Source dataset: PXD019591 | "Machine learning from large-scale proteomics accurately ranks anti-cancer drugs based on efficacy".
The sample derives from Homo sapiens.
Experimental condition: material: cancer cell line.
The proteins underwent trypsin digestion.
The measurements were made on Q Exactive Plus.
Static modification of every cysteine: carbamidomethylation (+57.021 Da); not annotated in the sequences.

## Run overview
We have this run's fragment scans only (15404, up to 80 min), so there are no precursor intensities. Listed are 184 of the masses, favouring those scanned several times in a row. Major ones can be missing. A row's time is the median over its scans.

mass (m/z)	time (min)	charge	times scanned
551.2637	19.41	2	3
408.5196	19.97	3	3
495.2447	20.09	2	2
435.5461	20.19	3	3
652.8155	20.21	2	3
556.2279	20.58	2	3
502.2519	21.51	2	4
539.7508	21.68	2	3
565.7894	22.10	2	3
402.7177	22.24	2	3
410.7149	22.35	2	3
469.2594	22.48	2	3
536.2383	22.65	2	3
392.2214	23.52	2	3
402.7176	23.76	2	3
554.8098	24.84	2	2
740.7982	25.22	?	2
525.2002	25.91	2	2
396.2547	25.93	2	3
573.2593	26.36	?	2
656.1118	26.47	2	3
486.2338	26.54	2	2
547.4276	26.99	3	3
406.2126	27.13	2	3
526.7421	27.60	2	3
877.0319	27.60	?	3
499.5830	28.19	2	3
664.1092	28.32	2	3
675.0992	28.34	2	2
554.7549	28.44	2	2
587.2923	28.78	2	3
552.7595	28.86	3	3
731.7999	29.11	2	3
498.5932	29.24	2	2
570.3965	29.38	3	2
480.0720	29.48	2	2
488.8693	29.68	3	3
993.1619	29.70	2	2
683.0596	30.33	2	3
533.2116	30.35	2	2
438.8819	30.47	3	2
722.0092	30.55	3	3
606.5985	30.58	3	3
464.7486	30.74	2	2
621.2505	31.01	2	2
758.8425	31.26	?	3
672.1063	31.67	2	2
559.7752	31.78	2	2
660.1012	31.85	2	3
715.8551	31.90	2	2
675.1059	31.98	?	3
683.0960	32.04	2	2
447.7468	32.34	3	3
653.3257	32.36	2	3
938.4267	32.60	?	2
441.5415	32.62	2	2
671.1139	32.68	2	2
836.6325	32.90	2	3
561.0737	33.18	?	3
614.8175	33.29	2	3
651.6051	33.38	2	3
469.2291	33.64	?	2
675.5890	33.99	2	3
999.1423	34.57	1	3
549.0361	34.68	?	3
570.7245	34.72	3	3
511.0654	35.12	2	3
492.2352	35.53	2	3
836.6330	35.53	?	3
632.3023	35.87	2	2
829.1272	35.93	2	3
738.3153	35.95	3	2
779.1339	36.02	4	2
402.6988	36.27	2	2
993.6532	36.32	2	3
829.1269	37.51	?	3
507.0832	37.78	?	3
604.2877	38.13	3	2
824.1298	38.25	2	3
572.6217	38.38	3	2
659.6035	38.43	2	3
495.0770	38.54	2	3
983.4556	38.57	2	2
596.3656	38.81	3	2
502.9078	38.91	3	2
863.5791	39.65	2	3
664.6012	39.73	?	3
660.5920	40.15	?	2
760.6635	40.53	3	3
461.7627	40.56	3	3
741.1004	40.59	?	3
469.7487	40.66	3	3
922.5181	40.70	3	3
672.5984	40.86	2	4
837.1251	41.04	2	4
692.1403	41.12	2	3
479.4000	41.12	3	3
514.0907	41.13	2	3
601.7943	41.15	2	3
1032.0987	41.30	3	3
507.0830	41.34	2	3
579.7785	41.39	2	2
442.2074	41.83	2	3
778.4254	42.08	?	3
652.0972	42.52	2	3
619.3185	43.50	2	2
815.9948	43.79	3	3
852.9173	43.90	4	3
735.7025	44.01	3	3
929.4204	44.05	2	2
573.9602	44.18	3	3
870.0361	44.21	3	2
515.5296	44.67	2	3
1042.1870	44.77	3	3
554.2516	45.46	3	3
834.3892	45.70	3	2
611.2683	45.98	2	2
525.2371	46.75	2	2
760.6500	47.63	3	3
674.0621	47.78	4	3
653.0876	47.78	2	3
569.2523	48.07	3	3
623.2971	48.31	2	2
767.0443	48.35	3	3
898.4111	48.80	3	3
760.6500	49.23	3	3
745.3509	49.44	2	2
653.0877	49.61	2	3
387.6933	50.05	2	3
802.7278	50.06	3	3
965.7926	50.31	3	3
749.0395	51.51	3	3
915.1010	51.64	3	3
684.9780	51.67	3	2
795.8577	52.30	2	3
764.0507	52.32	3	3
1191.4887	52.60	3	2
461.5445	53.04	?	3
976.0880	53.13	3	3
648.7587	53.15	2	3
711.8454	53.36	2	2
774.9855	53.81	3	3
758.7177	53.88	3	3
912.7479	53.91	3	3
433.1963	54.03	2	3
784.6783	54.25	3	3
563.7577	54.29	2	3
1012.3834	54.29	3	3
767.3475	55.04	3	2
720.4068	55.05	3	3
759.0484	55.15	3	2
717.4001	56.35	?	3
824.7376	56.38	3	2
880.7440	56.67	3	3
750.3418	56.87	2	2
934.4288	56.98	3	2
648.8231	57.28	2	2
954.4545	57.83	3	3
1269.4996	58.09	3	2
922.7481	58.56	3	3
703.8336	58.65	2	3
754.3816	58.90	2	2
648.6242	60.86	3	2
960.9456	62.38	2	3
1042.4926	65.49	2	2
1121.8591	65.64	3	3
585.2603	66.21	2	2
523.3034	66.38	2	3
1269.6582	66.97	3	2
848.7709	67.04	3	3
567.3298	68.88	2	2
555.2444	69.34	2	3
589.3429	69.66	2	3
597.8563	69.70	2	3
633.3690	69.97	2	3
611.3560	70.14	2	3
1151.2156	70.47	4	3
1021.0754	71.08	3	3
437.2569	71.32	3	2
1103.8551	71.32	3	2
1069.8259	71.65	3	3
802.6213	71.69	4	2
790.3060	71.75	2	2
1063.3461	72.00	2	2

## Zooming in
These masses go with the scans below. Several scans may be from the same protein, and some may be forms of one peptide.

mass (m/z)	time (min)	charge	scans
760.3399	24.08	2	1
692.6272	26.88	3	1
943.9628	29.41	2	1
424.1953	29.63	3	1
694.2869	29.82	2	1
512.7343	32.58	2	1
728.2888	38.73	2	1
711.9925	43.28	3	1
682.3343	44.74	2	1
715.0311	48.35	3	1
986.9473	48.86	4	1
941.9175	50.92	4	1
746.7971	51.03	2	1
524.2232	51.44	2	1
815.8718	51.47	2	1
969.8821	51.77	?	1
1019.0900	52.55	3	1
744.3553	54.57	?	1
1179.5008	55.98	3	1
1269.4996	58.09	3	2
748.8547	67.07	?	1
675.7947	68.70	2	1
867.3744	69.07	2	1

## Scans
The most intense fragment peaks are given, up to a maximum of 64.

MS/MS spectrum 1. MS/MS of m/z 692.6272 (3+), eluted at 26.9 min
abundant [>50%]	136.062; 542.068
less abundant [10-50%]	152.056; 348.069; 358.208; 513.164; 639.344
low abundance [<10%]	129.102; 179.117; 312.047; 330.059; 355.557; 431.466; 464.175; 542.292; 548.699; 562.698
Sequence: ADHRS[+79.9663]S[+79.9663]PNVANQPPSPGGK
Estimated probability: 0.90
From: Afadin (AFDN, P55196)
What each peak is:
ion	m/z
y7	639.344
y4	358.208
b8++	513.164
b9++	562.698
y6	542.292
b8-H3PO4++	464.175
y1-H2O	129.102

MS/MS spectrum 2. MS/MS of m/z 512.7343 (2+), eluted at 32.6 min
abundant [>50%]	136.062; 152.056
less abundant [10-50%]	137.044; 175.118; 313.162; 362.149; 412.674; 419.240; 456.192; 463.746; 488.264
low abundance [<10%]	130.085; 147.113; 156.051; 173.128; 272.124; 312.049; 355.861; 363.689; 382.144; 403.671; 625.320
Sequence: no reliable match

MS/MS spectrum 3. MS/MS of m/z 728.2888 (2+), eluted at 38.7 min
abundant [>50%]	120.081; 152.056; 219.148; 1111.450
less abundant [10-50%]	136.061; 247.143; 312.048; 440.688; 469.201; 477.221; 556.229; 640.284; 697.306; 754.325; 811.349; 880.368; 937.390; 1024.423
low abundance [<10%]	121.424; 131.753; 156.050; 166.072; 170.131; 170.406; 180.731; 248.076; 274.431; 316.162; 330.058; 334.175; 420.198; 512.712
Sequence: FVSSGS[+79.9663]GGGYGGGMR
Estimated probability: 0.99
From: Keratin, type I cytoskeletal 15 (KRT15, P19012) (or a close relative), a common contaminant
What each peak is:
ion	m/z
y13-H3PO4	1111.450
a2	219.148
immonium F	120.081
y11-H3PO4	937.390
y12-H3PO4	1024.423
y5	477.221
y11-H3PO4++	469.201
y9	811.349
b2	247.143
y8	754.325
y6	640.284
y10-H3PO4	880.368
y7	697.306
y10-H3PO4++	440.688
y13-H3PO4++	556.229
y12-H3PO4++	512.712
y4	420.198
b3	334.175
b3-H2O	316.162

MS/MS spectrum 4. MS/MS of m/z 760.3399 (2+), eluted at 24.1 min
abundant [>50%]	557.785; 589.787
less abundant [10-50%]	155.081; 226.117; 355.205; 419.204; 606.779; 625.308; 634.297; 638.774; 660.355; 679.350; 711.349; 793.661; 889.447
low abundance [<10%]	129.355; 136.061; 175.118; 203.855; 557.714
Sequence: unidentified

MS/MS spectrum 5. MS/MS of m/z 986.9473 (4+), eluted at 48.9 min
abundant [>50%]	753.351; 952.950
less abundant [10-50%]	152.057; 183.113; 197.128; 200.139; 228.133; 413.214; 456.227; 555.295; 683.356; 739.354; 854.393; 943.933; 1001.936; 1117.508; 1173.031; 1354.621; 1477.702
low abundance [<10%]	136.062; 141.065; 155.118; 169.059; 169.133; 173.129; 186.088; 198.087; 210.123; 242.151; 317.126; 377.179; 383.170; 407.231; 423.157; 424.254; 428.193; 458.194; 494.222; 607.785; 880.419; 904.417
Sequence: QVPVMQGTGMQGASIQGGSQPGGFS[+79.9663]PGQNQVTPQDHEK
Estimated probability: 0.90
From: Cleavage stimulation factor subunit 2 (CSTF2, P33240)
What each peak is:
ion	m/z
y18-H3PO4++	952.950
y6	753.351
y18++	1001.936
y22-H3PO4++	1117.508
y7	854.393
a2	200.139
y13	1477.702
b2	228.133
y13++	739.354
b6	683.356
b14-H2O	1354.621
y3	413.214
int PVMQ	456.227
b5	555.295
int VP	197.128
b4-NH3	407.231
y17-H3PO4++	904.417
b2-H2O	210.123
int VP-CO	169.133
b4	424.254
y6++	377.179
int MQG	317.126
int IQ	242.151
int QG	186.088

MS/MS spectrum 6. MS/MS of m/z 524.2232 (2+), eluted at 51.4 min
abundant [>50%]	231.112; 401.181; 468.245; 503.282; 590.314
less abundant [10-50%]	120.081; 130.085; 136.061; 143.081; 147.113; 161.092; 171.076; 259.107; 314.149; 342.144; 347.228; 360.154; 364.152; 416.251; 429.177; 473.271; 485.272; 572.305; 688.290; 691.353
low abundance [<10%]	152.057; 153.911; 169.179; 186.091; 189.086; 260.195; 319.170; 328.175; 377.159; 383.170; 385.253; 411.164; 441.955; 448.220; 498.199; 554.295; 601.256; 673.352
Sequence: [-17.0265]-QFTSSS[+79.9663]SIK
Estimated probability: 0.85
Alternative assignments: [-17.0265]-QFTSS[+79.9663]SSIK (confidence 0.10); [-17.0265]-QFTSSSS[+79.9663]IK (confidence 0.05)
Localization is not certain.
From: Keratin, type I cytoskeletal 17 (KRT17, Q04695) (or a close relative), a common contaminant
What each peak is, taking the likeliest candidate:
ion	m/z
y5-H3PO4	503.282
a2	231.112
y6-H3PO4	590.314
y4-H3PO4	416.251
y1	147.113
immonium F	120.081
b3	360.154
b2	259.107
int TS-H2O	171.076
y6	688.290
y3	347.228
b4-H2O	429.177
y1-NH3	130.085
b3-H2O	342.144
int TS-CO	161.092
y5	601.256
y2	260.195
int TS	189.086

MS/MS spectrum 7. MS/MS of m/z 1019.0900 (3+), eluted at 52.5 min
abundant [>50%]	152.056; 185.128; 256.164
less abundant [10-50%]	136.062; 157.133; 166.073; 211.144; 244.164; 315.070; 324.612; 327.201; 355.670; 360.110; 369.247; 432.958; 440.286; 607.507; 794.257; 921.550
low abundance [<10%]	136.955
Sequence: no confident match

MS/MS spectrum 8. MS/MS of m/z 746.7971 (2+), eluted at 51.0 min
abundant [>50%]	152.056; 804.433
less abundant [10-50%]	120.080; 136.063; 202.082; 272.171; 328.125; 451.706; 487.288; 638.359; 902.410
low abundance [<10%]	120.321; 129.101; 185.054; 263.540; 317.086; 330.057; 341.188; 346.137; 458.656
Sequence: NSGSFPS[+79.9663]PSIS[+79.9663]PR
Estimated probability: 0.95
From: Microtubule-associated tumor suppressor 1 (MTUS1, Q9ULD2)
What each peak is:
ion	m/z
y2	272.171
y8-H3PO4	902.410
y6-H3PO4	638.359
immonium F	120.080
b4-H2O	328.125
y8-H3PO4++	451.706
b2	202.082
b4	346.137
y3-H3PO4	341.188
b2-NH3	185.054

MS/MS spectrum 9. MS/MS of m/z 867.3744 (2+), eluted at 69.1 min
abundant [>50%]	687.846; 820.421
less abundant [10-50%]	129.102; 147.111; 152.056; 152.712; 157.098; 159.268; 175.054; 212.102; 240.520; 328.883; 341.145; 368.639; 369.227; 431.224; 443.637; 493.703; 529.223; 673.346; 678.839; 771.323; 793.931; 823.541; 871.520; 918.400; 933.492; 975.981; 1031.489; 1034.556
Sequence: no peptide assigned

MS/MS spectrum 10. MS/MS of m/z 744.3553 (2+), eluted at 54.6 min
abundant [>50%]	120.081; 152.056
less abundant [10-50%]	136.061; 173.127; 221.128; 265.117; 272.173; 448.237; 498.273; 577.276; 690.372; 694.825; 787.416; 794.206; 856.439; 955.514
Sequence: VTFSVS[+79.9663]PIEATEK
Estimated probability: 0.98
From: Microtubule-associated tumor suppressor 1 (MTUS1, Q9ULD2)
What each peak is:
ion	m/z
immonium F	120.081
a2	173.127
y7	787.416
y4	448.237
y12++	694.825
y9-H3PO4	955.514
y8-H3PO4	856.439
y6	690.372
y5	577.276

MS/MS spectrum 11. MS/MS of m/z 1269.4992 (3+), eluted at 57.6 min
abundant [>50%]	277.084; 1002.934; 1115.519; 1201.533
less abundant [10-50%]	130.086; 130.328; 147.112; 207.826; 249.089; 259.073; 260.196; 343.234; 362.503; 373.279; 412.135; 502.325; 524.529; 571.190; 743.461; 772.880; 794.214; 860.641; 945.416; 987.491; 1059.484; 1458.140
Sequence: M[+15.9949]ES[+79.9663]EGGADDSAEEGDLLDDDDNEDRGDDQLELIK
Estimated probability: 0.45
Alternative assignments: M[+15.9949]ESEGGADDS[+79.9663]AEEGDLLDDDDNEDRGDDQLELIK (confidence 0.40)
Localization is not certain.
From: Heterogeneous nuclear ribonucleoproteins C1/C2 (HNRNPC, P07910)
What each peak is, taking the likeliest candidate:
ion	m/z
y17++	1002.934
b2	277.084
y13++	772.880
y18++	1059.484
y2	260.196
y16++	945.416
y6	743.461
y1	147.112
y3	373.279
b2-H2O	259.073
y4	502.325
a2	249.089
y1-NH3	130.086

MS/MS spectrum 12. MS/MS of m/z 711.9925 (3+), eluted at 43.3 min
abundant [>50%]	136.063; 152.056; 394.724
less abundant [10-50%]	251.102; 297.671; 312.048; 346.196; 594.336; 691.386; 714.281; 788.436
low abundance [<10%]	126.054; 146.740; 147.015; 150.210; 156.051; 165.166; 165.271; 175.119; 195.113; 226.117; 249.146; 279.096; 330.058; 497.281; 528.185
Sequence: DYEPPSPS[+79.9663]PAPGAPPPPPQR
Estimated probability: 0.45
Alternative assignments: DYEPPS[+79.9663]PSPAPGAPPPPPQR (confidence 0.45)
Localization is not certain.
From: Afadin (AFDN, P55196)
What each peak is, taking the likeliest candidate:
ion	m/z
y7++	394.724
y6	691.386
y6++	346.196
y7	788.436
y5	594.336
a2	251.102
y5++	297.671
y4	497.281
b2	279.096
int PQ	226.117
y4++	249.146
int PP	195.113
y1	175.119

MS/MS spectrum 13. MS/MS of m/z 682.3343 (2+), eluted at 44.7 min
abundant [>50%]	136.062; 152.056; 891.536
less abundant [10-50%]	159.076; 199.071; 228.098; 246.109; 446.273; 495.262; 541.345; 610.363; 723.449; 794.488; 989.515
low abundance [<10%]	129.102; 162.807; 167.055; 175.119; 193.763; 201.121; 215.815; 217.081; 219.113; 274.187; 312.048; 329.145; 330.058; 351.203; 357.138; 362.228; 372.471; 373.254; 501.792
Sequence: TGSEPALS[+79.9663]PAVVR
Estimated probability: 0.99
From: Breast cancer anti-estrogen resistance protein 3 (BCAR3, O75815)
What each peak is:
ion	m/z
y9-H3PO4	891.536
y5	541.345
y9-H3PO4++	446.273
y9++	495.262
b3-H2O	228.098
y8-H3PO4	794.488
y9	989.515
y7-H3PO4	723.449
y6-H3PO4	610.363
b3	246.109
int SE-H2O	199.071
b2	159.076
y2	274.187
b4-H2O	357.138
y1	175.119
y7-H3PO4++	362.228
y3	373.254
int SE	217.081

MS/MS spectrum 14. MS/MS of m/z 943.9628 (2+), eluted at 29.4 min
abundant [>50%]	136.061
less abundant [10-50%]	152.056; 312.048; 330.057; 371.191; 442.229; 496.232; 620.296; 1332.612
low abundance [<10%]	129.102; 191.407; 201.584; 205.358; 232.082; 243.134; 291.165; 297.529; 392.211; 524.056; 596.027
Sequence: LQ[+0.9840]QALAEQQQQNNTSGK
Estimated probability: 0.85
From: Mediator of RNA polymerase II transcription subunit 31 (MED31, Q9Y3C7)
What each peak is:
ion	m/z
y12	1332.612
b3	371.191
b4	442.229
y6	620.296
y4	392.211
y3	291.165
b2	243.134
y1-H2O	129.102

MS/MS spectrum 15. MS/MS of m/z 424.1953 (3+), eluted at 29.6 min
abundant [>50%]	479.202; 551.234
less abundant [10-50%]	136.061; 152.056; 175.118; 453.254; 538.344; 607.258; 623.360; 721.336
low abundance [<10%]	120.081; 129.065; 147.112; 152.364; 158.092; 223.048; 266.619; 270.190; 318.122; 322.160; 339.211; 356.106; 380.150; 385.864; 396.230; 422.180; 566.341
Sequence: RLS[+79.9663]GGLGAGSCR
Estimated probability: 0.99
From: Keratin, type I cytoskeletal 17 (KRT17, Q04695) (or a close relative), a common contaminant
What each peak is:
ion	m/z
y4	479.202
b5	551.234
b5-H3PO4	453.254
y6	607.258
b7-H3PO4	623.360
b7	721.336
y1	175.118
b6-H3PO4	566.341
y3	422.180
int GA	129.065
y2-NH3	318.122
y1-NH3	158.092
b3-H3PO4	339.211
b4-H3PO4	396.230
b2	270.190
y5-H2O++	266.619

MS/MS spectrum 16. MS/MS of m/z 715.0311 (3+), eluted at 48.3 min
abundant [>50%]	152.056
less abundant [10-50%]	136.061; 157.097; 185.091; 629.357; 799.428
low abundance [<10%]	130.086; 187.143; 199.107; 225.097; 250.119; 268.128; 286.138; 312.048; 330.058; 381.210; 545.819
Sequence: SPTLSQVHSPLVTS[+79.9663]PSANLK
Estimated probability: 0.45
Alternative assignments: SPTLSQVHSPLVT[+79.9663]SPSANLK (confidence 0.10)
Localization is not certain.
From: B-cell CLL/lymphoma 9-like protein (BCL9L, Q86UU0), if the peptide is right
What each peak is, taking the likeliest candidate:
ion	m/z
y6	629.357
a2	157.097
y8-H3PO4	799.428
b2	185.091
b3-H2O	268.128
b3	286.138
b4-H2O	381.210
int PT	199.107
int HS	225.097
y1-NH3	130.086

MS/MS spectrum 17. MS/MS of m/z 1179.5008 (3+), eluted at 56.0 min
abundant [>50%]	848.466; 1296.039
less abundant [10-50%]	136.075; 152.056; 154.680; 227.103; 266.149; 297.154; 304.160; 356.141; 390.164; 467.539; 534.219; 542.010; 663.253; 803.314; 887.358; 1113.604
Sequence: LAPAPAQAGAPPAPEYYPEEDEELES[+79.9663]AEDDER
Estimated probability: 0.60
From: Sin3 histone deacetylase corepressor complex component SDS3 (SUDS3, Q9H7L9), if the peptide is right
What each peak is:
ion	m/z
y22-H3PO4++	1296.039
b10	848.466
b13	1113.604
int PE	227.103
int PAQ	297.154
immonium Y	136.075
y2	304.160
int PAP	266.149
y15-H3PO4++	887.358
y7-H3PO4	803.314
int PEY	390.164
y4	534.219
y5	663.253

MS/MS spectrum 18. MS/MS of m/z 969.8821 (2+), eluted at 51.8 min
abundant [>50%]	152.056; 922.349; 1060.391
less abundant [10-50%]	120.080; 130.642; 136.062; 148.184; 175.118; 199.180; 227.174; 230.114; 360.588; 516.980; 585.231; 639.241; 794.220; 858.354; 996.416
Sequence: LLQTCFSS[+79.9663]PADDSM[+15.9949]DR
Estimated probability: 0.70
Alternative assignments: LLQTCFS[+79.9663]SPADDSM[+15.9949]DR (confidence 0.15)
Localization is not certain.
From: Hsp70-binding protein 1 (HSPBP1, Q9NZL4)
What each peak is, taking the likeliest candidate:
ion	m/z
y8	922.349
y8-CH4SO	858.354
a2	199.180
y1	175.118
b2	227.174
y5	639.241
immonium F	120.080

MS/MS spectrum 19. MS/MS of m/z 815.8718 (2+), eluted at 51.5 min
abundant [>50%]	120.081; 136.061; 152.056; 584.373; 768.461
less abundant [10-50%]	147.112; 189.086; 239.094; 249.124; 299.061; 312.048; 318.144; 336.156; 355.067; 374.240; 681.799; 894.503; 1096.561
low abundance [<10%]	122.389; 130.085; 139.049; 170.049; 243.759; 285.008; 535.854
Sequence: TSFTSDGS[+79.9663]PSPLGGIK
Estimated probability: 0.90
From: 5'-3' exoribonuclease 2 (XRN2, Q9H0D6)
What each peak is:
ion	m/z
immonium F	120.081
y8	768.461
y6	584.373
b3-H2O	318.144
y12-H3PO4	1096.561
y10-H3PO4	894.503
y4	374.240
b2	189.086
int FT	249.124
y1	147.112
b3	336.156
y1-NH3	130.085

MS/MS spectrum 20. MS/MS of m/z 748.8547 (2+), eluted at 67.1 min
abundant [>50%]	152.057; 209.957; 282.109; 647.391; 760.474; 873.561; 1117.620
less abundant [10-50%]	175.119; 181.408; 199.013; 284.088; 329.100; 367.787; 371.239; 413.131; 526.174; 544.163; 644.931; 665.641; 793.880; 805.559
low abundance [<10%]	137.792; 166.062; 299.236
Sequence: S[+79.9663]PDDELLYLPVR
Estimated probability: 0.99
From: Tumor protein 63 (TP63, Q9H3D4)
What each peak is:
ion	m/z
y5	647.391
y6	760.474
b3-H3PO4	282.109
y9	1117.620
y7	873.561
y3	371.239
b5-H3PO4	526.174
y1	175.119

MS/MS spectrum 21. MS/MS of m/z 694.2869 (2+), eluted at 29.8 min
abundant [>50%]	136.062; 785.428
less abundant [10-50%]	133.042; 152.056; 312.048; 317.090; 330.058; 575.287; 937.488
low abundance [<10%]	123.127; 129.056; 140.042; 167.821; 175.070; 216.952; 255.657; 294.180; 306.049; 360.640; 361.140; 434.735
Sequence: SSCST[+79.9663]PLSQANR
Estimated probability: 0.85
From: Eukaryotic translation initiation factor 4E transporter (EIF4ENIF1, Q9NRA8)
What each peak is:
ion	m/z
y7	785.428
y5	575.287
immonium C(cam)	133.042
b3-H2O	317.090
y8-H3PO4++	434.735
b2	175.070

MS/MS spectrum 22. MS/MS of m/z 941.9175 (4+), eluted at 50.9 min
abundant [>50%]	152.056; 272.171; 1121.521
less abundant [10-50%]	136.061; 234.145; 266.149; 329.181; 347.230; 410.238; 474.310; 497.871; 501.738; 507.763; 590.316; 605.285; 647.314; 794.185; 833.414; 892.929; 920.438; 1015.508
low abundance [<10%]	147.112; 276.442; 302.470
Sequence: QSLVPAHPMAPPS[+79.9663]PSTTSSNNNSSSSSNSGWDQLSK
Estimated probability: 0.20
Alternative assignments: QSLVPAHPMAPPSPSTTSSNNNSS[+79.9663]SSSNSGWDQLSK (confidence 0.05); QSLVPAHPMAPPSPSTTSSNNNS[+79.9663]SSSSNSGWDQLSK (confidence 0.05); QSLVPAHPMAPPSPSTTS[+79.9663]SNNNSSSSSNSGWDQLSK (confidence 0.05)
Localization is not certain.
From: RNA-binding motif, single-stranded-interacting protein 1 (RBMS1, P29558), if the peptide is right
What each peak is, taking the likeliest candidate:
ion	m/z
y10	1121.521
b10-NH3	1015.508
int PAHPMA	605.285
b3	329.181
b10-H2O++	507.763
y7	833.414
y2	234.145
y5	590.316
y8	920.438
y3	347.230
b4-H2O	410.238
int APP	266.149
y1	147.112

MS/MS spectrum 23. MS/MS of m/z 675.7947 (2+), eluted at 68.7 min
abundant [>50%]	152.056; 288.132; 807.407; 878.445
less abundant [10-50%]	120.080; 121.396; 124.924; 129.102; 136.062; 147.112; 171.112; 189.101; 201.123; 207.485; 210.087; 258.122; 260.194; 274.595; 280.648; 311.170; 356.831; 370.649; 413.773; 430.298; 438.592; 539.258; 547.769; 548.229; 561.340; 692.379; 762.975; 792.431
Sequence: ASS[+79.9663]FADMMGILK
Estimated probability: 0.75
Alternative assignments: AS[+79.9663]SFADMMGILK (confidence 0.25)
Localization is not certain.
From: Mitochondrial fission regulator 1-like (MTFR1L, Q9H019)
What each peak is, taking the likeliest candidate:
ion	m/z
y7	807.407
y8	878.445
immonium F	120.080
y6	692.379
y4	430.298
y2	260.194
y1	147.112
y10-H3PO4++	547.769
y5	561.340
int GI	171.112
y1-H2O	129.102

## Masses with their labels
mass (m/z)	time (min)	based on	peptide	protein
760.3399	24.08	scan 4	unknown	-
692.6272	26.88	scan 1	ADHRS[+79.9663]S[+79.9663]PNVANQPPSPGGK	AFDN
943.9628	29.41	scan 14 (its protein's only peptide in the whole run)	LQ[+0.9840]QALAEQQQQNNTSGK	MED31 (rests on one peptide)
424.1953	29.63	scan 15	RLS[+79.9663]GGLGAGSCR	KRT17 (or a close relative), a contaminant
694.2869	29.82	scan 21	SSCST[+79.9663]PLSQANR	EIF4ENIF1
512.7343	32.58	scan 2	unknown	-
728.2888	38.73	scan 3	FVSSGS[+79.9663]GGGYGGGMR	KRT15 (or a close relative), a contaminant
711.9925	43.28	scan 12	DYEPPSPS[+79.9663]PAPGAPPPPPQR (site uncertain)	AFDN
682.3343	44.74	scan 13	TGSEPALS[+79.9663]PAVVR	BCAR3
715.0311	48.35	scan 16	SPTLSQVHSPLVTS[+79.9663]PSANLK (only a guess)	BCL9L, if the peptide is right
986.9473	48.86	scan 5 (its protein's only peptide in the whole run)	QVPVMQGTGMQGASIQGGSQPGGFS[+79.9663]PGQNQVTPQDHEK	CSTF2 (rests on one peptide)
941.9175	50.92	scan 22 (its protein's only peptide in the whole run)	QSLVPAHPMAPPS[+79.9663]PSTTSSNNNSSSSSNSGWDQLSK (only a guess)	RBMS1, if the peptide is right (rests on one peptide)
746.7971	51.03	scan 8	NSGSFPS[+79.9663]PSIS[+79.9663]PR	MTUS1
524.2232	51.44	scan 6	[-17.0265]-QFTSSS[+79.9663]SIK (site uncertain)	KRT17 (or a close relative), a contaminant
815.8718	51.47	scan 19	TSFTSDGS[+79.9663]PSPLGGIK	XRN2
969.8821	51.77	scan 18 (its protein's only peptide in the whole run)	LLQTCFSS[+79.9663]PADDSM[+15.9949]DR (site uncertain)	HSPBP1 (rests on one peptide)
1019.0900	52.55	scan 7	unknown	-
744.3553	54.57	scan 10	VTFSVS[+79.9663]PIEATEK	MTUS1
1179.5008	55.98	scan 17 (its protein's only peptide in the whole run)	LAPAPAQAGAPPAPEYYPEEDEELES[+79.9663]AEDDER (uncertain)	SUDS3, if the peptide is right (rests on one peptide)
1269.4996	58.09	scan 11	M[+15.9949]ES[+79.9663]EGGADDSAEEGDLLDDDDNEDRGDDQLELIK (site uncertain)	HNRNPC
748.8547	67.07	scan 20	S[+79.9663]PDDELLYLPVR	TP63
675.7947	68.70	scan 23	ASS[+79.9663]FADMMGILK (site uncertain)	MTFR1L
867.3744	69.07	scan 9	unknown	-

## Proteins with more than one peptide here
- Scans 1 and 12: 2 peptides of Afadin (AFDN, P55196). These scans cover residues 1168-1186 and 1691-1710 of its 1824 residues.
- Scans 6 and 15: 2 peptides of Keratin, type I cytoskeletal 17 (KRT17, Q04695), a common contaminant. These scans cover residues 7-15 and 30-41 of its 432 residues.
- Scans 8 and 10: 2 peptides of Microtubule-associated tumor suppressor 1 (MTUS1, Q9ULD2). These scans cover residues 438-450 and 1258-1270 of its 1270 residues.